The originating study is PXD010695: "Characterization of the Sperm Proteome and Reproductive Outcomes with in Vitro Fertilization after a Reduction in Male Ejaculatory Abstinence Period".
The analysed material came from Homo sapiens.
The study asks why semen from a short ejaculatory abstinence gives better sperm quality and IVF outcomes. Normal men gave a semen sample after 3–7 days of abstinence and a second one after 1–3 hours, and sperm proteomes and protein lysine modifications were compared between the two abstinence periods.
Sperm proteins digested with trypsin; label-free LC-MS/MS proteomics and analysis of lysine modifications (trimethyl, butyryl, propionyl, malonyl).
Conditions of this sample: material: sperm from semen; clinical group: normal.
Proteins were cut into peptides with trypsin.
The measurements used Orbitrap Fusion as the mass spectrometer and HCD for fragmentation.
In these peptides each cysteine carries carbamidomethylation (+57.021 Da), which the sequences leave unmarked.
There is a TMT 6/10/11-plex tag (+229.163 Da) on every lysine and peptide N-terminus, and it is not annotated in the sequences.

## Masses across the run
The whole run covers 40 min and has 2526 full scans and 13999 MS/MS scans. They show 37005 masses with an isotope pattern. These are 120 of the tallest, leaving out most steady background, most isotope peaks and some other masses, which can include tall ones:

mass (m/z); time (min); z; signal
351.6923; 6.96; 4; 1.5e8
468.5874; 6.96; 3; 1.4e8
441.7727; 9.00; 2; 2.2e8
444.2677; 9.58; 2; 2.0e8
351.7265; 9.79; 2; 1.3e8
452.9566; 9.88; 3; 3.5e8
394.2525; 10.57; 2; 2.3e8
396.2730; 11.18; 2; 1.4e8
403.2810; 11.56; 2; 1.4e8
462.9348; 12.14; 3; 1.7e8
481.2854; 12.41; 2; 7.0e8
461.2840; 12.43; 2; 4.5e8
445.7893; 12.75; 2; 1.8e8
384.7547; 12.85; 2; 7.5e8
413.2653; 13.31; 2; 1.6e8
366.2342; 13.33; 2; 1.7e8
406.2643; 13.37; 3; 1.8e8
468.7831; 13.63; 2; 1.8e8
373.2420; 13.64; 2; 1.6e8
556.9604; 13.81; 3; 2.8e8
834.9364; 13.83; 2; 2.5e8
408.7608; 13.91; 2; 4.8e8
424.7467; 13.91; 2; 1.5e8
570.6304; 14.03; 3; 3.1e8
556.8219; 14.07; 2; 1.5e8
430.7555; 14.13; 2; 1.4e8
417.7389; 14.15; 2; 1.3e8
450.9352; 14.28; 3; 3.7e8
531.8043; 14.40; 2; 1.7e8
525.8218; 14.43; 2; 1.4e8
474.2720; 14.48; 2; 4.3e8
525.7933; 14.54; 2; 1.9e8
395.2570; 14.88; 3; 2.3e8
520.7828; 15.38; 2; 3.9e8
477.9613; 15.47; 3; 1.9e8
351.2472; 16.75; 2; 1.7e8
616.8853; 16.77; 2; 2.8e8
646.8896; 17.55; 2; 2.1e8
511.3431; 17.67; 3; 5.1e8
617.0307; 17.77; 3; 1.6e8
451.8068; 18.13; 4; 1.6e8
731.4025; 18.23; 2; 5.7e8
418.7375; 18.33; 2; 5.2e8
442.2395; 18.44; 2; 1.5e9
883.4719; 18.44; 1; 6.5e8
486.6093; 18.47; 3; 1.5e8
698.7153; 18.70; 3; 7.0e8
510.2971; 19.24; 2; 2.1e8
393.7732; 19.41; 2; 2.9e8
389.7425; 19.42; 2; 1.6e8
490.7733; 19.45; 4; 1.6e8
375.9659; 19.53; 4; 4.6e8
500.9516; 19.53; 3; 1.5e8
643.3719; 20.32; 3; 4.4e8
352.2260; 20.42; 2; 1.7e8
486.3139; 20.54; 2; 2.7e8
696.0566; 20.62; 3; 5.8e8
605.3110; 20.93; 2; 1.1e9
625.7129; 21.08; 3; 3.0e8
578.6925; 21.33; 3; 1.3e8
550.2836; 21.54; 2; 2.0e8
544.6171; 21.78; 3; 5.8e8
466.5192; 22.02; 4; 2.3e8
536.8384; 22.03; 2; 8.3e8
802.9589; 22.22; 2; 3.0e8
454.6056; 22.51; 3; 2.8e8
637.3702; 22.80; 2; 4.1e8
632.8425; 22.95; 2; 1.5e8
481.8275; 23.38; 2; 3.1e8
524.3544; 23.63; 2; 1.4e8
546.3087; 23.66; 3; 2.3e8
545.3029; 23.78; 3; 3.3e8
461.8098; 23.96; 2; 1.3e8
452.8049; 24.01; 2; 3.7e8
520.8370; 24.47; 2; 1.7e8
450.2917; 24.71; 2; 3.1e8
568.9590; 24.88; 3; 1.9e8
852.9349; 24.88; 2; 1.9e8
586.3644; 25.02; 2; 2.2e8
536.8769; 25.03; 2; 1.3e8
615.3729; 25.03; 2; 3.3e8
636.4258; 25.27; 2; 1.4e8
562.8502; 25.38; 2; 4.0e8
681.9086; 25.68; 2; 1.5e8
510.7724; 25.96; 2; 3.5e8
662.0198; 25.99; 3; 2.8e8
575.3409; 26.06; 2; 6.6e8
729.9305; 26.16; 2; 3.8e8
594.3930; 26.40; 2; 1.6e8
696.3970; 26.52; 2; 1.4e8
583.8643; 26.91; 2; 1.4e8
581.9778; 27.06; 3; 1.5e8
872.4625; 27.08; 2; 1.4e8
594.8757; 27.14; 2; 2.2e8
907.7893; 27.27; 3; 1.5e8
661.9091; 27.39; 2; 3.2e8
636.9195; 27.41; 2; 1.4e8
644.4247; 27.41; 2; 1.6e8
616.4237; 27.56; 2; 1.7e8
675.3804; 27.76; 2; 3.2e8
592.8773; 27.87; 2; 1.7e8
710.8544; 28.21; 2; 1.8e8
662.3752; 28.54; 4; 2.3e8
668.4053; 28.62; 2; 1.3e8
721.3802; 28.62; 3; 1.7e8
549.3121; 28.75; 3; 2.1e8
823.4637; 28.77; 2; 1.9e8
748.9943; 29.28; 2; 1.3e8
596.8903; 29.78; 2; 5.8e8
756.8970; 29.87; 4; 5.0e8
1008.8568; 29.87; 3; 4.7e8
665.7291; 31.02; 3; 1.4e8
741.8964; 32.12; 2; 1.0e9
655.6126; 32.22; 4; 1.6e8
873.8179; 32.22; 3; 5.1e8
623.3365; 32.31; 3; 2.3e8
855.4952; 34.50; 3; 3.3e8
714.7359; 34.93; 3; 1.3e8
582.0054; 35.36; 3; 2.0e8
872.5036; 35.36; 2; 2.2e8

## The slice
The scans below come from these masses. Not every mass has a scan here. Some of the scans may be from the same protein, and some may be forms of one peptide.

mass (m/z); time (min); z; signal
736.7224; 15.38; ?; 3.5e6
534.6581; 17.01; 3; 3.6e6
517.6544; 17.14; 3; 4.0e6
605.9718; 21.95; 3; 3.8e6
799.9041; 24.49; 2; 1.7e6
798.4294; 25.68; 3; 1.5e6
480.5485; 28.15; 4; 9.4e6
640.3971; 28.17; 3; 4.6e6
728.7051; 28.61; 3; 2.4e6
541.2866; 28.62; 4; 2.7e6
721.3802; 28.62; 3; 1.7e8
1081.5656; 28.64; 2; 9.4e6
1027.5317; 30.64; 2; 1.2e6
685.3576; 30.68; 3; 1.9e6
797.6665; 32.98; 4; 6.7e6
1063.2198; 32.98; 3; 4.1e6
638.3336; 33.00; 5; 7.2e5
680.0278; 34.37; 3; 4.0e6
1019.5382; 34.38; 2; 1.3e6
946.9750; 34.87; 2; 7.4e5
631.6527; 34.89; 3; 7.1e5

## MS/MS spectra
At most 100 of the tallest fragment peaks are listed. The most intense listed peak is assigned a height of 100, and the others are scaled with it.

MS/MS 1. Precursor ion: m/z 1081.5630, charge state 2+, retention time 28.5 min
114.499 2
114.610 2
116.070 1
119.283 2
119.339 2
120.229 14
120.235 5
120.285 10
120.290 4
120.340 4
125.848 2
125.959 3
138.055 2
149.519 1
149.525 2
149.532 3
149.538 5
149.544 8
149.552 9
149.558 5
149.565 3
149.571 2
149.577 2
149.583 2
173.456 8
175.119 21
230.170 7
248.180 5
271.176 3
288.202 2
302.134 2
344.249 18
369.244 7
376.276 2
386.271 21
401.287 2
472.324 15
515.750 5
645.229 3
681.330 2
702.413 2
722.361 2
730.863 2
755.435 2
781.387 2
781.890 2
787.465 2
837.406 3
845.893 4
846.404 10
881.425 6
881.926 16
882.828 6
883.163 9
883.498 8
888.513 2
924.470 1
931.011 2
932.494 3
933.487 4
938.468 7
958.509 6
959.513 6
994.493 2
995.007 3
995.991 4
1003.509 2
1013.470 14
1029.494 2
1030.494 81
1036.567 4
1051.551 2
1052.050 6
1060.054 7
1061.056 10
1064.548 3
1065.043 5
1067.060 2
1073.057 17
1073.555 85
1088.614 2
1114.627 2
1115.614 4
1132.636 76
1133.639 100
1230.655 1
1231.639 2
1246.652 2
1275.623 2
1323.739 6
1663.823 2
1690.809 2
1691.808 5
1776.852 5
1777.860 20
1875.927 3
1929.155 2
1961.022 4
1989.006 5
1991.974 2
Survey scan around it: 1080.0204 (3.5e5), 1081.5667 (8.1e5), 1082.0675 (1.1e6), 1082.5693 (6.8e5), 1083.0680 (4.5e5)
Matched peaks: {"y1 +R": 175.119, "y2 +I": 288.202, "y3 +L": 401.287, "y4 +A": 472.324, "y6 +TE": 702.413, "y8 +SV": 888.513, "y10 +PF": 1132.636, "y16": 1776.852, "b1 +R": 386.271, "b5": 755.435, "b7 +CD": 1030.494, "b10^2 +PFS": 681.330, "b11^2 +V": 730.863, "b12^2 +T": 781.387, "b13 +E": 1690.809, "b14^2 +A": 881.425, "y2-NH3": 271.176, "y10-H2O": 1114.627, "y10-NH3": 1115.614, "b7-NH3": 1013.470, "precursor-NH3^2": 1073.057, "internal-TEA": 302.134, "internal-PSANCD": 645.229, "intact tag": 230.170, "b12^2 M+1": 781.890, "y10 M+1": 1133.639}
Ranked matches:
1. RPSANCDPFSVTEALIR | 99%

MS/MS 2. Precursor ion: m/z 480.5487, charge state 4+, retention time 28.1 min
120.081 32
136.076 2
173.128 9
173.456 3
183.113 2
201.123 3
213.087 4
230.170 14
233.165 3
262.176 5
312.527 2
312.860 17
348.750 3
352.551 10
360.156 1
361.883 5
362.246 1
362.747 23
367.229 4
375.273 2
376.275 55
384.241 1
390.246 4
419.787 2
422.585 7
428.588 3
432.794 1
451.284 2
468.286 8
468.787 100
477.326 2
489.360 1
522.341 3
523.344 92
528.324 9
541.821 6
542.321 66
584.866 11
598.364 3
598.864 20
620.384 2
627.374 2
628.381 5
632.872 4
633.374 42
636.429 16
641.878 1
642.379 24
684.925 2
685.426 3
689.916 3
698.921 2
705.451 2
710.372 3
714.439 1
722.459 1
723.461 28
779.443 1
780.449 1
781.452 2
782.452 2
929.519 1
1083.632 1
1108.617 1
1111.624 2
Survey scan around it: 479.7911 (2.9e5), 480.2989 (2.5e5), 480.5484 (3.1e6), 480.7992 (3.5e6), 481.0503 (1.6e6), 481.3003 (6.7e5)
Matched peaks: {"y1 +K": 376.275, "y2 +F": 523.344, "y2^2": 262.176, "y3 +L": 636.429, "y4 +S": 723.461, "b1 +H": 367.229, "b2^2 +K": 362.747, "b4^2 +PD": 468.787, "b4^3": 312.860, "b5 +F": 1083.632, "b5^2": 542.321, "b5^3": 361.883, "b6^2 +I": 598.864, "b7^2 +S": 642.379, "b7^3": 428.588, "b8^2 +L": 698.921, "y4-H2O": 705.451, "b7-H2O^2": 633.374, "b8-H2O^2": 689.916, "internal-IS-CO": 173.128, "internal-IS-H2O": 183.113, "internal-IS": 201.123, "internal-PD": 213.087, "internal-PDF": 360.156, "imm F": 120.081, "intact tag": 230.170}
Ranked matches:
1. HKPDFISLFK | 99%

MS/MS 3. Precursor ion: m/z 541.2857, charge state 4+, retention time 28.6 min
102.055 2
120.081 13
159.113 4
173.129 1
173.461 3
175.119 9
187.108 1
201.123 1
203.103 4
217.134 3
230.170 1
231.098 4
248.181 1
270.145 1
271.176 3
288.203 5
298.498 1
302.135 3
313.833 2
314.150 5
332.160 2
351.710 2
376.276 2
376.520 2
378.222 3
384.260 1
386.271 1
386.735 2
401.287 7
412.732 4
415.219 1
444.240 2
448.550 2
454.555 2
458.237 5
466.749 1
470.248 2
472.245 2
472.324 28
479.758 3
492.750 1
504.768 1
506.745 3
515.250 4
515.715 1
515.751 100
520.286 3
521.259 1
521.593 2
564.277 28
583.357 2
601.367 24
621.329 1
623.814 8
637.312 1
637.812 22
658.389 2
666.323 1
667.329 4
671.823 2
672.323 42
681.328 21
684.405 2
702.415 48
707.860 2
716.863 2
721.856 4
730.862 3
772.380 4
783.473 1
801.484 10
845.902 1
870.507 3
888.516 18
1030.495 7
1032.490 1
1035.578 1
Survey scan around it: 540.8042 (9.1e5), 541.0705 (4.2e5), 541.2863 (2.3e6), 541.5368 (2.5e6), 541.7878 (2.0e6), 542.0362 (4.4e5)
Same neutral mass as scan 1, at another charge and at about the same time. The peaks in common include that scan's b10^2, b11^2, y1, y2, y3, y4, y6 and y8.
Matched peaks: {"y1 +R": 175.119, "y2 +I": 288.203, "y3 +L": 401.287, "y4 +A": 472.324, "y5 +E": 601.367, "y6 +T": 702.415, "y6^2": 351.710, "y7 +V": 801.484, "y8 +S": 888.516, "y9 +F": 1035.578, "b1 +R": 386.271, "b5^2": 378.222, "b6^2 +C": 458.237, "b7 +D": 1030.495, "b7^2": 515.751, "b8^2 +P": 564.277, "b9^2 +F": 637.812, "b10^2 +S": 681.328, "b11^2 +V": 730.862, "b13^2 +TE": 845.902, "y2-NH3": 271.176, "y3-NH3": 384.260, "y5-H2O": 583.357, "y6-H2O": 684.405, "y7-H2O": 783.473, "y8-H2O": 870.507, "b7-H2O^2": 506.745, "b10-H2O^2": 672.323, "b11-H2O^2": 721.856, "b12-H2O^2": 772.380, "internal-SV-CO": 159.113, "internal-VT-CO": 173.129, "internal-SV": 187.108, "internal-VT": 201.123, "internal-TE-CO": 203.103, "internal-TE": 231.098, "internal-TEA": 302.135, "internal-PFS-H2O": 314.150, "internal-PFS": 332.160, "internal-TEAL": 415.219, "imm E": 102.055, "imm F": 120.081, "intact tag": 230.170}
Ranked matches:
1. RPSANCDPFSVTEALIR | 99%

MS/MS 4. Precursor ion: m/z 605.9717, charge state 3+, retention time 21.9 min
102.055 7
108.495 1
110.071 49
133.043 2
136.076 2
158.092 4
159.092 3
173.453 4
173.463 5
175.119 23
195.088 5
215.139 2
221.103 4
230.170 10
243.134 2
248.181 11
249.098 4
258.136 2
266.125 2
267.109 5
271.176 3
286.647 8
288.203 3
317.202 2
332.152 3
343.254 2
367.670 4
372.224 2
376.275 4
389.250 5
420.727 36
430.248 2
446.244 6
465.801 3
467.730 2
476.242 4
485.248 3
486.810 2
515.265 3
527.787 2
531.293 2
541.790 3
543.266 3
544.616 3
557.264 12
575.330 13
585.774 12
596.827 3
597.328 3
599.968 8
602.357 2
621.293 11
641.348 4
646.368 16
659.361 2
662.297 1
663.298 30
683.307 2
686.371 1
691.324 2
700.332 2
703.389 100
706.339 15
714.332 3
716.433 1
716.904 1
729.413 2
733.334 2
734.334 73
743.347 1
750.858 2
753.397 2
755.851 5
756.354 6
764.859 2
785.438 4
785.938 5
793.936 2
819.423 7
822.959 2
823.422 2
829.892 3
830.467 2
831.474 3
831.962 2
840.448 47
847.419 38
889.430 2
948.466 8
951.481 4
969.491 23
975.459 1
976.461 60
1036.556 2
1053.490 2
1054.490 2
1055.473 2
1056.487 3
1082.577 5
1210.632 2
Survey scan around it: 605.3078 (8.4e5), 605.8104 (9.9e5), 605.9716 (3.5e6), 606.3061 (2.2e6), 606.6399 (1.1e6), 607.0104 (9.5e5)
Matched peaks: {"y1 +R": 175.119, "y2 +L": 288.203, "y3 +T": 389.250, "y4 +W": 575.330, "y5 +A": 646.368, "y6 +G": 703.389, "y7 +H": 840.448, "y7^2": 420.727, "y8 +E": 969.491, "y8^2": 485.248, "y9 +L": 1082.577, "y9^2": 541.790, "y11 +GA": 1210.632, "b1 +S": 317.202, "b2 +E": 446.244, "b4 +CG": 663.298, "b5 +A": 734.334, "b6 +L": 847.419, "b7 +E": 976.461, "b8^2 +H": 557.264, "b9^2 +G": 585.774, "b10^2 +A": 621.293, "b11^2 +W": 714.332, "b12^2 +T": 764.859, "y1-NH3": 158.092, "y2-NH3": 271.176, "y3-NH3": 372.224, "y7-NH3": 823.422, "y8-H2O": 951.481, "y8-H2O^2": 476.242, "b12-H2O^2": 755.851, "a5": 706.339, "a6": 819.423, "a7": 948.466, "precursor-H2O^3": 599.968, "internal-HG": 195.088, "internal-TL": 215.139, "internal-LE": 243.134, "internal-EH-H2O": 249.098, "internal-HGA": 266.125, "internal-EH": 267.109, "imm E": 102.055, "imm H": 110.071, "imm C(cam)": 133.043, "imm W": 159.092, "intact tag": 230.170, "b12-H2O^2 M+1": 756.354}
Ranked matches:
1. SECGALEHGAWTLR | 99%

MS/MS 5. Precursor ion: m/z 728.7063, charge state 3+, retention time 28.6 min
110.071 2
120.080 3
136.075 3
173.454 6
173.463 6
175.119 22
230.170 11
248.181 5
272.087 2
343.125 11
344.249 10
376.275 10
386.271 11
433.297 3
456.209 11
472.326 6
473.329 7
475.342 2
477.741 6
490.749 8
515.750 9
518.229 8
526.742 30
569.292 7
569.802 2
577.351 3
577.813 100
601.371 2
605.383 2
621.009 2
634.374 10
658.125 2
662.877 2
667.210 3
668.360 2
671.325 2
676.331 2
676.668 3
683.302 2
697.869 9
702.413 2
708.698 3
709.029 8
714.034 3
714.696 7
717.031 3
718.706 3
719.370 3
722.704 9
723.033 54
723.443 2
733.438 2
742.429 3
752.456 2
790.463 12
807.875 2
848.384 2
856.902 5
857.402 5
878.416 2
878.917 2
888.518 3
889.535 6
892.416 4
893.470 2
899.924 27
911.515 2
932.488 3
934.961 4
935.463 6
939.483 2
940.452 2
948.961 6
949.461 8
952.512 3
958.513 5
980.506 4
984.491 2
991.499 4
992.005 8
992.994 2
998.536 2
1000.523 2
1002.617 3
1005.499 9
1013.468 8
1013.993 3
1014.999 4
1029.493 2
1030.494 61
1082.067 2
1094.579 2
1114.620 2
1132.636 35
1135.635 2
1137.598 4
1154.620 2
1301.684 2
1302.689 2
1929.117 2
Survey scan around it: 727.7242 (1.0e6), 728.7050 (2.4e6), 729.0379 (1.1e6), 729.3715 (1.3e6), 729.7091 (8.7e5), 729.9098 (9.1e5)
Matched peaks: no ion series assigned
Ranked matches: no reliable match

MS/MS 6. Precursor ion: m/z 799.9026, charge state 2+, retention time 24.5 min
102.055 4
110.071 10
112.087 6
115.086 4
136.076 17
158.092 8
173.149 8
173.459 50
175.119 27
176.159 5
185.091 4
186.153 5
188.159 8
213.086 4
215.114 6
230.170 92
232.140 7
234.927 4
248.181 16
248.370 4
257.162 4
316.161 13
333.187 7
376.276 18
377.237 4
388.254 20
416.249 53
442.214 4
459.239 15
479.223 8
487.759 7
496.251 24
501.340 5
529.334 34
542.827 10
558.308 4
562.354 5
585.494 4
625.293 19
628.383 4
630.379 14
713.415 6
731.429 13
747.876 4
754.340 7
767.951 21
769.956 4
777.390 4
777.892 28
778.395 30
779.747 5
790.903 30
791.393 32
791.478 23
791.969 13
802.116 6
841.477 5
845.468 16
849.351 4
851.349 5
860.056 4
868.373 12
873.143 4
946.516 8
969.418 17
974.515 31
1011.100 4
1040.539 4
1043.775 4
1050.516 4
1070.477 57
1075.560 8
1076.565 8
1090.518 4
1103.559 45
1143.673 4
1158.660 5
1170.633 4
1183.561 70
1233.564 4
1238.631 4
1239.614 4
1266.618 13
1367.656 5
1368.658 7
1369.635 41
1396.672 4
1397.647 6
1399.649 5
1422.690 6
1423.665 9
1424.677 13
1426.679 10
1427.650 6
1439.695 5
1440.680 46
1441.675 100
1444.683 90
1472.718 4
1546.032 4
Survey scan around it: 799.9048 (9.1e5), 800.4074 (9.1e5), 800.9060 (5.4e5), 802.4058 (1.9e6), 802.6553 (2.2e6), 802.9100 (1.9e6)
Matched peaks: {"y1 +R": 175.119, "y2 +G": 232.140, "y3 +T": 333.187, "y4 +Y": 496.251, "y5 +E": 625.293, "y6 +E": 754.340, "y7 +N": 868.373, "y8 +T": 969.418, "y9 +T": 1070.477, "y10 +L": 1183.561, "b1 +W": 416.249, "b2 +L": 529.334, "b3 +T": 630.379, "b4 +T": 731.429, "b5 +N": 845.468, "b6 +E": 974.515, "b7 +E": 1103.559, "b8 +Y": 1266.618, "b9 +T": 1367.656, "b10 +G": 1424.677, "y1-NH3": 158.092, "y2-NH3": 215.114, "y3-NH3": 316.161, "y4-NH3": 479.223, "y7-NH3": 851.349, "b4-H2O": 713.415, "a1": 388.254, "a2": 501.340, "a6": 946.516, "a7": 1075.560, "a8": 1238.631, "precursor-H2O^2": 790.903, "precursor-NH3^2": 791.393, "imm E": 102.055, "imm R-NH3": 112.087, "imm Y": 136.076, "intact tag": 230.170, "a7 M+1": 1076.565, "b9 M+1": 1368.658}
Ranked matches:
1. WLTTNEEYTGR | 99%

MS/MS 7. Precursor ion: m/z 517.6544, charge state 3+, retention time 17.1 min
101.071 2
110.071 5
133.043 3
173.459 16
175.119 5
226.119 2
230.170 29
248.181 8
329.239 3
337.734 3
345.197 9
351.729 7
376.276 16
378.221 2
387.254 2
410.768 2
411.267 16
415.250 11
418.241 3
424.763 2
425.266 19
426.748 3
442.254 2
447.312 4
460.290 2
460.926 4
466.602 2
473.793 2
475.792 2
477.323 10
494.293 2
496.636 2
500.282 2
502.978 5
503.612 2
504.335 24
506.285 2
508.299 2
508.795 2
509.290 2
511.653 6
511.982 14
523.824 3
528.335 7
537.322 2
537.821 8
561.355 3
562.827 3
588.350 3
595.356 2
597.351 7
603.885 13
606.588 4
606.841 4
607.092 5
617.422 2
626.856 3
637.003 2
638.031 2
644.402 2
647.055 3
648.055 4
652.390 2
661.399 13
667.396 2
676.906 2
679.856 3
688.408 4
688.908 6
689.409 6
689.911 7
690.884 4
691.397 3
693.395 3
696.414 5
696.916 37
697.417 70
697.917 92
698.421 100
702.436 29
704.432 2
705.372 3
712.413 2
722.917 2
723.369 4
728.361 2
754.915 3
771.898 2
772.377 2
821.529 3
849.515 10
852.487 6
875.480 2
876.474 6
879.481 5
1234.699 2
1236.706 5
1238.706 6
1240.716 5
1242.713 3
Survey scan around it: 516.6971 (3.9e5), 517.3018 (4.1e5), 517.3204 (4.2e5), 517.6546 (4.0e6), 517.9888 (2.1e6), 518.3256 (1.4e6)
Matched peaks: {"y1 +K": 376.276, "y2 +T": 477.323, "y4 +PQ": 702.436, "y6^2 +KF": 603.885, "b1 +D": 345.197, "b2^2 +K": 351.729, "b3 +F": 849.515, "b3^2": 425.266, "b4^2 +P": 473.793, "b5^2 +Q": 537.821, "b6^2 +T": 588.350, "a3": 821.529, "precursor-H2O^3": 511.653, "precursor-NH3^3": 511.982, "imm Q": 101.071, "intact tag": 230.170}
Ranked matches:
1. DKFPQTK | 99%

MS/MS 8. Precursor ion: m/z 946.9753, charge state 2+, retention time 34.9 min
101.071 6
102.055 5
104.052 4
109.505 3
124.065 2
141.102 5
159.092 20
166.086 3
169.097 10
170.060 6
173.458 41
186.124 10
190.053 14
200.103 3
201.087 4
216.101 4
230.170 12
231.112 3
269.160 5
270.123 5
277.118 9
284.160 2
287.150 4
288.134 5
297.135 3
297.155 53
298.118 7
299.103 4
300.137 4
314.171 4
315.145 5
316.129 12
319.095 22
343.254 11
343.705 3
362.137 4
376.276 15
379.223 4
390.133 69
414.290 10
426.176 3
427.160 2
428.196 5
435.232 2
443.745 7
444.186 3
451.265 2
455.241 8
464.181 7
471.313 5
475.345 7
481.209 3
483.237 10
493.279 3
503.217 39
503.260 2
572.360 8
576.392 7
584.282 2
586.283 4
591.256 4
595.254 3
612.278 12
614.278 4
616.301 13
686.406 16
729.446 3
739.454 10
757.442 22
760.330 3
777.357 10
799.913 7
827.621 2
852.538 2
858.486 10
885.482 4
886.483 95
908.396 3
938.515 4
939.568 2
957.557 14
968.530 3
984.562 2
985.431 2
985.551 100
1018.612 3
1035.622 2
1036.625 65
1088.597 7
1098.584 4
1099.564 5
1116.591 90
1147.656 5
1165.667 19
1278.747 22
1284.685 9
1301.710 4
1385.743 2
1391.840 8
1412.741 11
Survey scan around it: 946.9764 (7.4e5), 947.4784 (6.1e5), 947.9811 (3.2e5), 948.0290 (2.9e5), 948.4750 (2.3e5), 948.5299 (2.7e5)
Matched peaks: {"y1 +F": 166.086, "y3 +WE": 481.209, "y6 +PAQ": 777.357, "y7 +M": 908.396, "b1 +I": 343.254, "b2 +A": 414.290, "b3 +G": 471.313, "b4 +T": 572.360, "b5 +N": 686.406, "b6 +A": 757.442, "b7 +E": 886.483, "b8 +V": 985.551, "b9 +M": 1116.591, "b11 +PA": 1284.685, "b12 +Q": 1412.741, "y2-H2O": 277.118, "y4-H2O": 591.256, "y6-NH3": 760.330, "b8-NH3": 968.530, "b9-H2O": 1098.584, "b9-NH3": 1099.564, "a6": 729.446, "a7": 858.486, "a8": 957.557, "a9": 1088.597, "internal-PAQ": 297.155, "internal-MPA": 300.137, "internal-QWE-H2O": 426.176, "internal-MPAQ": 428.196, "internal-QWE": 444.186, "internal-PAQW": 483.237, "internal-PAQWE": 612.278, "imm Q": 101.071, "imm E": 102.055, "imm M": 104.052, "imm W": 159.092, "intact tag": 230.170}
Ranked matches:
1. IAGTNAEVMPAQWEF | 99%

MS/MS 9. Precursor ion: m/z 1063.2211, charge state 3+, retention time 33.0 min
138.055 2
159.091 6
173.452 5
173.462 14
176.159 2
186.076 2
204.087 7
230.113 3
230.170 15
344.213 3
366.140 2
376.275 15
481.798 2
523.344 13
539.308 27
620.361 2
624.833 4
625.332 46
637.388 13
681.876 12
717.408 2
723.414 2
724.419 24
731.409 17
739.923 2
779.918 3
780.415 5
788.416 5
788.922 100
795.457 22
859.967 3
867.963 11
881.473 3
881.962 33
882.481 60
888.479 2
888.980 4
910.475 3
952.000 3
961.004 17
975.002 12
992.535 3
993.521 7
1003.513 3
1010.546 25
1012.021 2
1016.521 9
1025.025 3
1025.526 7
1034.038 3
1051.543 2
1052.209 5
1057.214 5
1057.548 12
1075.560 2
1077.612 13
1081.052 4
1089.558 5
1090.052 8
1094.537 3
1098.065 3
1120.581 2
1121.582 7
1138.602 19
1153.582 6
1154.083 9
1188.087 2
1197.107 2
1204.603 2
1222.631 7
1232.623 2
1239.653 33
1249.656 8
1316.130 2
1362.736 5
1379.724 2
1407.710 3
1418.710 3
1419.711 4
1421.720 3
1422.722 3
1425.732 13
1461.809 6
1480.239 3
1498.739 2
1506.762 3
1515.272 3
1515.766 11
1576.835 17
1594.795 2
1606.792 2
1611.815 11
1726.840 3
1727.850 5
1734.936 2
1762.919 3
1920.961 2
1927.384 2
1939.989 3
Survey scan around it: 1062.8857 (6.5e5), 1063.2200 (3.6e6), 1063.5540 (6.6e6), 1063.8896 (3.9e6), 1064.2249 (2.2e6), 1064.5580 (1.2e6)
Matched peaks: {"y1 +K": 376.275, "y2 +F": 523.344, "y3 +N": 637.388, "y4 +S": 724.419, "y5 +A": 795.457, "y6 +S": 882.481, "y7 +Q": 1010.546, "y8 +Q": 1138.602, "y9 +T": 1239.653, "y10 +W": 1425.732, "y11 +W": 1611.815, "y12 +D": 1726.840, "y20^2": 1422.722, "b1 +N": 344.213, "b4^2 +FNK": 481.798, "b5 +D": 1077.612, "b5^2": 539.308, "b7 +GD": 1249.656, "b7^2": 625.332, "b8 +L": 1362.736, "b8^2": 681.876, "b9 +V": 1461.809, "b9^2": 731.409, "b10 +D": 1576.835, "b10^2": 788.922, "b11 +W": 1762.919, "b11^2": 881.962, "b12^2 +W": 975.002, "b13^2 +T": 1025.526, "b14^2 +Q": 1089.558, "b15^2 +Q": 1153.582, "b16^2 +S": 1197.107, "b17^2 +A": 1232.623, "y3-NH3": 620.361, "y7-H2O": 992.535, "y7-NH3": 993.521, "y8-NH3": 1121.582, "y9-NH3": 1222.631, "y10-H2O": 1407.710, "y11-NH3": 1594.795, "b10-H2O^2": 779.918, "b10-NH3^2": 780.415, "b13-H2O^2": 1016.521, "b14-NH3^2": 1081.052, "b16-H2O^2": 1188.087, "precursor-H2O^3": 1057.214, "precursor-NH3^3": 1057.548, "internal-TQ": 230.113, "imm W": 159.091, "intact tag": 230.170, "b14^2 M+1": 1090.052, "b15^2 M+1": 1154.083, "y12 M+1": 1727.850}
Ranked matches:
1. NFNKDGDLVDWWTQQSASNFK | 99%

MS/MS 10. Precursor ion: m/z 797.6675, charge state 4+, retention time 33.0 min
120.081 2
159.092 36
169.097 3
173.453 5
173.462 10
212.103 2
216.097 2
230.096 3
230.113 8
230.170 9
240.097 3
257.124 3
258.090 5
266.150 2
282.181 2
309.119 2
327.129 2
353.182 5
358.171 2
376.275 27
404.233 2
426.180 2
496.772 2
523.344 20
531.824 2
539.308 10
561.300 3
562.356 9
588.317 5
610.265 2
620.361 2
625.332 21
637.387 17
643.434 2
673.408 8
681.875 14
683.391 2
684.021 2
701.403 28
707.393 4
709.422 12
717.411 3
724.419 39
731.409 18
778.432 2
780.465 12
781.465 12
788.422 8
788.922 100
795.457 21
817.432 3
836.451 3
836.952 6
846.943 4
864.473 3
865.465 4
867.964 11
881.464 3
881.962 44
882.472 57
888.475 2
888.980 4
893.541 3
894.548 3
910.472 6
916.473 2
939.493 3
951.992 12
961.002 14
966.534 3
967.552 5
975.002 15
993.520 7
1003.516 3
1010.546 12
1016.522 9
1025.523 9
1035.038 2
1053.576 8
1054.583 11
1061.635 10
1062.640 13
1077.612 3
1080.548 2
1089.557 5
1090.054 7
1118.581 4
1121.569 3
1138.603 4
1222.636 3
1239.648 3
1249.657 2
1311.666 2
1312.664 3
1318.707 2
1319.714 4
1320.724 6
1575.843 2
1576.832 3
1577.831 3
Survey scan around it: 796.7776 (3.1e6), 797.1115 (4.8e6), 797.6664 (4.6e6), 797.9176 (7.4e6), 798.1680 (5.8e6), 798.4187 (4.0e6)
Same neutral mass as scan 9, in a different charge state and at about the same time. Shared peaks include that scan's y1, y2, y3, y4, y5, y7, y8 and y9.
Matched peaks: {"y1 +K": 376.275, "y2 +F": 523.344, "y3 +N": 637.387, "y4 +S": 724.419, "y5 +A": 795.457, "y7 +QS": 1010.546, "y8 +Q": 1138.603, "y9 +T": 1239.648, "b5": 1077.612, "b5^2": 539.308, "b7 +GD": 1249.657, "b7^2": 625.332, "b8^2 +L": 681.875, "b9^2 +V": 731.409, "b10 +D": 1576.832, "b10^2": 788.922, "b11^2 +W": 881.962, "b12^2 +W": 975.002, "b13^2 +T": 1025.523, "b14^2 +Q": 1089.557, "y3-NH3": 620.361, "y4-NH3": 707.393, "y5-NH3": 778.432, "y6-H2O": 864.473, "y6-NH3": 865.465, "y7-NH3": 993.520, "y7-H2O^2": 496.772, "y8-NH3": 1121.569, "y9-NH3": 1222.636, "y14-H2O^2": 961.002, "b13-H2O^2": 1016.522, "b14-H2O^2": 1080.548, "internal-TQ-H2O": 212.103, "internal-QS": 216.097, "internal-TQ": 230.113, "internal-QQ": 257.124, "internal-TQQ": 358.171, "imm F": 120.081, "imm W": 159.092, "intact tag": 230.170, "b11^2 M+1": 882.472, "b14^2 M+1": 1090.054, "b10 M+1": 1577.831}
Ranked matches:
1. NFNKDGDLVDWWTQQSASNFK | 99%

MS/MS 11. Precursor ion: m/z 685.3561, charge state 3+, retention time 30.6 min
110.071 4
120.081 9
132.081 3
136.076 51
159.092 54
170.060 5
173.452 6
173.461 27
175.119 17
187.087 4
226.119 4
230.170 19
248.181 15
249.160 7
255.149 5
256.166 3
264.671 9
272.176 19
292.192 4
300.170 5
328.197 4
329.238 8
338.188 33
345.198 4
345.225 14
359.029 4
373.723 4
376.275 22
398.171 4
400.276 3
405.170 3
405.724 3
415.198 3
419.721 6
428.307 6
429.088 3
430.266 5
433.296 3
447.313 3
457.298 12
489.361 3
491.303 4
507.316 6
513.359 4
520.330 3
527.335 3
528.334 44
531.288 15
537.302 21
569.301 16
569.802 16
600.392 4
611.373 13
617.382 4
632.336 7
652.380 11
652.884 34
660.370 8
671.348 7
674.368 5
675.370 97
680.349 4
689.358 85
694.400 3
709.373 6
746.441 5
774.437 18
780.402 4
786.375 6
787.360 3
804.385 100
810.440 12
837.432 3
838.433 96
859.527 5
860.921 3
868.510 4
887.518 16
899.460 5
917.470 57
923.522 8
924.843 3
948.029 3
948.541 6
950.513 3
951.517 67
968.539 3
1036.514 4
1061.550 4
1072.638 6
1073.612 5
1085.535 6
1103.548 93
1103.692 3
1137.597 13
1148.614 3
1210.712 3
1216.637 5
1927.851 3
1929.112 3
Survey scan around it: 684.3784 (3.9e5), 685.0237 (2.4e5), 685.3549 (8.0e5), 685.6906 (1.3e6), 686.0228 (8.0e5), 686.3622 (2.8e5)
Matched peaks: {"y1 +R": 175.119, "y3 +GL": 345.225, "y5 +GE": 531.288, "y6 +T": 632.336, "y7 +G": 689.358, "y8 +D": 804.385, "y9 +I": 917.470, "y10 +W": 1103.548, "y11 +I": 1216.637, "b1 +V": 329.238, "b2 +Q": 457.298, "b3 +A": 528.334, "b4 +M[Oxidation]": 675.370, "b5 +Y": 838.433, "b6 +I": 951.517, "b7 +W": 1137.597, "y3-NH3": 328.197, "y7-H2O": 671.348, "y8-H2O": 786.375, "y8-NH3": 787.360, "y9-H2O": 899.460, "y10-H2O": 1085.535, "b4-CH4SO": 611.373, "b5-CH4SO": 774.437, "b6-CH4SO": 887.518, "a5": 810.440, "a6": 923.522, "internal-IW-CO": 272.176, "internal-IW": 300.170, "internal-WID": 415.198, "imm Y": 136.076, "imm W": 159.092, "intact tag": 230.170}
Ranked matches:
1. VQAM[Oxidation]YIWIDGTGEGLR | 99%

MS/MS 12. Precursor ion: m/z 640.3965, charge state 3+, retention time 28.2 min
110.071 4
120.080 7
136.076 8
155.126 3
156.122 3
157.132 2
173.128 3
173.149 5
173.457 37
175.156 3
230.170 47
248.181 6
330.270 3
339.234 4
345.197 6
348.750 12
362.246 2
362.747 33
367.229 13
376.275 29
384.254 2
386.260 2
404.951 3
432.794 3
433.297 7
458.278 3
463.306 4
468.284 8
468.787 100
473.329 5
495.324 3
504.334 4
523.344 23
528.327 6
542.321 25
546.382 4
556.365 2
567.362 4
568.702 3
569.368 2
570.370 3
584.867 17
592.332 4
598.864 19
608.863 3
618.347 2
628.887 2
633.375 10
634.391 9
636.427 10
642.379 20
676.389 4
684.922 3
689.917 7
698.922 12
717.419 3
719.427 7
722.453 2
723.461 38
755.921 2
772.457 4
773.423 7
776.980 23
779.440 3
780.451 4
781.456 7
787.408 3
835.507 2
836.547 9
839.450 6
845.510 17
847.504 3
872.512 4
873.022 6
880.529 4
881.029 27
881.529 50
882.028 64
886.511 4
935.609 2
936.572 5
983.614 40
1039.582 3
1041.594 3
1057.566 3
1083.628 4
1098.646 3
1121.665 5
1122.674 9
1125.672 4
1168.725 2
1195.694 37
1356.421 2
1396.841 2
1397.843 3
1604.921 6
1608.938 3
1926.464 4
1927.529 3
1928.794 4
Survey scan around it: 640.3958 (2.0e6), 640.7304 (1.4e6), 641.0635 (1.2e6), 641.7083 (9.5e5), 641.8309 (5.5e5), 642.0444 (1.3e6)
Same neutral mass as scan 2, in a different charge state and at about the same time. The peaks in common include that scan's b5^2, b6^2, b7^2, b8^2, y1, y2, y3 and y4.
Matched peaks: {"y1 +K": 376.275, "y2 +F": 523.344, "y3 +L": 636.427, "y4 +S": 723.461, "y5 +I": 836.547, "y6 +F": 983.614, "y7 +D": 1098.646, "y8 +P": 1195.694, "y9^2 +K": 776.980, "b1 +H": 367.229, "b2^2 +K": 362.747, "b4 +PD": 936.572, "b4^2": 468.787, "b5 +F": 1083.628, "b5^2": 542.321, "b6^2 +I": 598.864, "b7^2 +S": 642.379, "b8 +L": 1396.841, "b8^2": 698.922, "b9^2 +F": 772.457, "b7-H2O^2": 633.375, "b8-H2O^2": 689.917, "a1": 339.234, "precursor-H2O^3": 634.391, "internal-KPDF": 717.419, "imm H": 110.071, "imm F": 120.080, "intact tag": 230.170, "b8 M+1": 1397.843}
Ranked matches:
1. HKPDFISLFK | 99%

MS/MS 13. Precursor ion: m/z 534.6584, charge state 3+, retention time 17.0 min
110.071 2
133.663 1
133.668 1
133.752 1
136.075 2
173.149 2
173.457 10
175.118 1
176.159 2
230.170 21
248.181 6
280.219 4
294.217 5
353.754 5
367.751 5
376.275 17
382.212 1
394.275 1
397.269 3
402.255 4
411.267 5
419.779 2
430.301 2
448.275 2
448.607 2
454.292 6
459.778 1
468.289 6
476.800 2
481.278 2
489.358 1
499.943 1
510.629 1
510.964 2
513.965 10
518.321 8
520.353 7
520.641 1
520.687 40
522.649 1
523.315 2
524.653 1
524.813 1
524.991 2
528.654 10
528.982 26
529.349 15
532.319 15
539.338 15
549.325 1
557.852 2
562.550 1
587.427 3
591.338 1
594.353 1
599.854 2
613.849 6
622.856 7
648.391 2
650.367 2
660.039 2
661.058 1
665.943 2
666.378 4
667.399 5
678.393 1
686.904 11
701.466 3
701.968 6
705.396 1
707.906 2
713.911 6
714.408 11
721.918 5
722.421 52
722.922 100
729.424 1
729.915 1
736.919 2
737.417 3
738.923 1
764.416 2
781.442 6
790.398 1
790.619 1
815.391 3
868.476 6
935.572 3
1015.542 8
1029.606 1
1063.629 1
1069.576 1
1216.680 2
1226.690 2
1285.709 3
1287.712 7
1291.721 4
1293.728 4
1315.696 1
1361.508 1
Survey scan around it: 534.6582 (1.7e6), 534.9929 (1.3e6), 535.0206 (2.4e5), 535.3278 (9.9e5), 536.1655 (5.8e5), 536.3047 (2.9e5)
Matched peaks: {"y1 +K": 376.275, "y2 +Y": 539.338, "y3 +Q": 667.399, "y4 +N": 781.442, "y5 +S": 868.476, "y6 +F": 1015.542, "b1 +K": 587.427, "b1^2": 294.217, "b2^2 +F": 367.751, "b3^2 +S": 411.267, "b4 +N": 935.572, "b4^2": 468.289, "b5 +Q": 1063.629, "b5^2": 532.319, "b6 +Y": 1226.690, "b6^2": 613.849, "y3-NH3": 650.367, "y4-NH3": 764.416, "b4-NH3^2": 459.778, "b5-H2O^2": 523.315, "precursor-H2O^3": 528.654, "precursor-NH3^3": 528.982, "imm Y": 136.075, "intact tag": 230.170}
Ranked matches:
1. KFSNQYK | 99%

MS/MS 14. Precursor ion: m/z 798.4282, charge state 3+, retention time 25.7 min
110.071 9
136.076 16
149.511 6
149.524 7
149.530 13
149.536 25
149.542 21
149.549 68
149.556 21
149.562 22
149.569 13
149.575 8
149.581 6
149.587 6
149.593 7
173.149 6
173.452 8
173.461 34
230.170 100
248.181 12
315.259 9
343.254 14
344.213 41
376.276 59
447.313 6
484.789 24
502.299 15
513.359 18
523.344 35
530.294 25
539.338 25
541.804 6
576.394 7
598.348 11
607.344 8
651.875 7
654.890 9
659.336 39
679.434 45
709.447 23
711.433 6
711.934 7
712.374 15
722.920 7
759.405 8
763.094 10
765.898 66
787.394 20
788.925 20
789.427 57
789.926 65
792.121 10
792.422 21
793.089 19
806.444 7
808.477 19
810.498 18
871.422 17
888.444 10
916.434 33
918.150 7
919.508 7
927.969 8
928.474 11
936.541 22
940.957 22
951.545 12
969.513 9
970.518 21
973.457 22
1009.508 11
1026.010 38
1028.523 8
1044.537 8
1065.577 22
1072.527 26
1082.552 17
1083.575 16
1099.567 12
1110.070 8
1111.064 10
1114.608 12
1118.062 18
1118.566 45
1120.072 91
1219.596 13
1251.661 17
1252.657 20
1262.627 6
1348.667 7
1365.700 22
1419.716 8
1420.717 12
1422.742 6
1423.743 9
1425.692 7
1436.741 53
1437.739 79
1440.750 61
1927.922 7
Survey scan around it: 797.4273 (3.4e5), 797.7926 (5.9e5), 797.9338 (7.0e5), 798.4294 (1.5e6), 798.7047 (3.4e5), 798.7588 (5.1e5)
Matched peaks: {"y1 +K": 376.276, "y2 +Y": 539.338, "y4 +GI": 709.447, "y5 +T": 810.498, "y6 +C": 970.518, "y7 +E": 1099.567, "y8 +Y": 1262.627, "y9 +Y": 1425.692, "y13^2": 940.957, "y15^2 +GL": 1026.010, "b1 +L": 343.254, "b3 +GL": 513.359, "b7^2": 484.789, "b10 +YYE": 1423.743, "b10^2": 712.374, "b13^2 +CTG": 871.422, "b14^2 +I": 927.969, "b15^2 +Y": 1009.508, "b5-H2O": 679.434, "b7-NH3": 951.545, "b8-NH3": 1114.608, "a1": 315.259, "precursor-H2O^3": 792.422, "imm Y": 136.076, "intact tag": 230.170, "b14^2 M+1": 928.474}
Ranked matches:
1. LGLPSRDYYECTGIYK | 99%
Likely co-fragmented peptide: NWEQEGVFK [z=2] - y2 523.344, b2 530.294, b3 659.336, b4 787.394, y5 808.477, b5 916.434, y6 936.541, b6 973.457, y7 1065.577, b7 1072.527, b8 1219.596, y8 1251.661

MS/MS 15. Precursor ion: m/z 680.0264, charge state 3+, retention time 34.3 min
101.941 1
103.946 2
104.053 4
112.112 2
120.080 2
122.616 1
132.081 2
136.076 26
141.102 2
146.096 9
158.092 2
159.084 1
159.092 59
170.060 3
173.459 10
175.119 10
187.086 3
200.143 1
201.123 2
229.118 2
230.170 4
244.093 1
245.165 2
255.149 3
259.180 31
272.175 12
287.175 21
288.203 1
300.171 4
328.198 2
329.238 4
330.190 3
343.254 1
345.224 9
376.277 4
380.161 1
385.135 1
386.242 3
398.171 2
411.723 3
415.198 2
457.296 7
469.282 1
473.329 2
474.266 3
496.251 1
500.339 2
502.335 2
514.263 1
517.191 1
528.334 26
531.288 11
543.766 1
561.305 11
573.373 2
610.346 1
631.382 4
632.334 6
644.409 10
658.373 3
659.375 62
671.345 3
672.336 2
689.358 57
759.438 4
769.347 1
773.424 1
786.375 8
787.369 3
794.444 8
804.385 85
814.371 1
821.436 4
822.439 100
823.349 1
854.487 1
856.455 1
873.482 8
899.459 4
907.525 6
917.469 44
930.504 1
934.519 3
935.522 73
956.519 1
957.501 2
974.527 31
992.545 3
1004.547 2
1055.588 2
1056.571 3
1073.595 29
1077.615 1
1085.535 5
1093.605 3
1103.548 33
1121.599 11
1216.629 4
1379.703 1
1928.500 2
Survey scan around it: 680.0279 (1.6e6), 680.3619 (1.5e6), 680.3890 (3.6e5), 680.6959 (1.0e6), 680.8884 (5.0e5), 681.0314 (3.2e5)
Compared with scan 11, the neutral mass is about 15.99 Da lighter. The peaks in common include scan 11's y3, y5, y6, y7, y8, y9, y10 and y11. Moved by the same mass: scan 11's b4 to 659.375, b5 to 822.439, b6 to 935.522, b7 to 1121.599.
Matched peaks: {"y1 +R": 175.119, "y2 +L": 288.203, "y3 +G": 345.224, "y4 +E": 474.266, "y5 +G": 531.288, "y6 +T": 632.334, "y7 +G": 689.358, "y8 +D": 804.385, "y9 +I": 917.469, "y10 +W": 1103.548, "y11 +I": 1216.629, "y12 +Y": 1379.703, "b1 +V": 329.238, "b2 +Q": 457.296, "b3 +A": 528.334, "b4 +M": 659.375, "b5 +Y": 822.439, "b6 +I": 935.522, "b7 +W": 1121.599, "y1-NH3": 158.092, "y3-NH3": 328.198, "y5-NH3": 514.263, "y7-H2O": 671.345, "y7-NH3": 672.336, "y8-H2O": 786.375, "y9-H2O": 899.459, "y10-H2O": 1085.535, "y10-NH3^2": 543.766, "a3": 500.339, "a4": 631.382, "a5": 794.444, "a6": 907.525, "a7": 1093.605, "internal-ID-CO": 201.123, "internal-ID": 229.118, "internal-GEG": 244.093, "internal-IW-CO": 272.175, "internal-IW": 300.171, "internal-WID": 415.198, "imm M": 104.053, "imm Y": 136.076, "imm W": 159.092, "intact tag": 230.170}
Ranked matches:
1. VQAMYIWIDGTGEGLR | 99%

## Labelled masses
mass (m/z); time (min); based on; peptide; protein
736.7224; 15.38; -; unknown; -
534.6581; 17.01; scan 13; KFSNQYK; RAB7A
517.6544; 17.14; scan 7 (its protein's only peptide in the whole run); DKFPQTK; SPEM3 (rests on one peptide)
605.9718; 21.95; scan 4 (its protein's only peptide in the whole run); SECGALEHGAWTLR; CFC1B (or a close relative) (rests on one peptide)
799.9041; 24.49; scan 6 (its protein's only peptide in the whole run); WLTTNEEYTGR; RSPH10B2 (or a close relative) (rests on one peptide)
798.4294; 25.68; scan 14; LGLPSRDYYECTGIYK; MME
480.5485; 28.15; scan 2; HKPDFISLFK; NUP205
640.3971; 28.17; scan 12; HKPDFISLFK; NUP205
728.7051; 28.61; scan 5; unknown; -
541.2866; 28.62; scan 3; RPSANCDPFSVTEALIR; GLUL
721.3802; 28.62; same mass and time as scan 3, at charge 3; RPSANCDPFSVTEALIR; GLUL
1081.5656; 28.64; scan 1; RPSANCDPFSVTEALIR; GLUL
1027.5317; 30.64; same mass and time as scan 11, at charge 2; VQAM[Oxidation]YIWIDGTGEGLR; GLUL
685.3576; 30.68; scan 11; VQAM[Oxidation]YIWIDGTGEGLR; GLUL
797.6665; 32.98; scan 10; NFNKDGDLVDWWTQQSASNFK; MME
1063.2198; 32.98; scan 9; NFNKDGDLVDWWTQQSASNFK; MME
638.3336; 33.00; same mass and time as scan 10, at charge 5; NFNKDGDLVDWWTQQSASNFK; MME
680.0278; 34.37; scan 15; VQAMYIWIDGTGEGLR; GLUL
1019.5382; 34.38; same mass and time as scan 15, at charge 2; VQAMYIWIDGTGEGLR; GLUL
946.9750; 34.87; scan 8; IAGTNAEVMPAQWEF; GLUL
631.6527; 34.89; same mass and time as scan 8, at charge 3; IAGTNAEVMPAQWEF; GLUL

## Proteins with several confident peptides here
- Scans 1, 3, 8, 11 and 15: 3 peptides of Glutamine synthetase (GLUL, P15104). These scans cover residues 26-41, 190-204 and 341-357 of its 373 residues.
- Scans 9, 10 and 14: 2 peptides of Neprilysin (MME, P08473). These scans cover residues 224-239 and 596-616 of its 750 residues.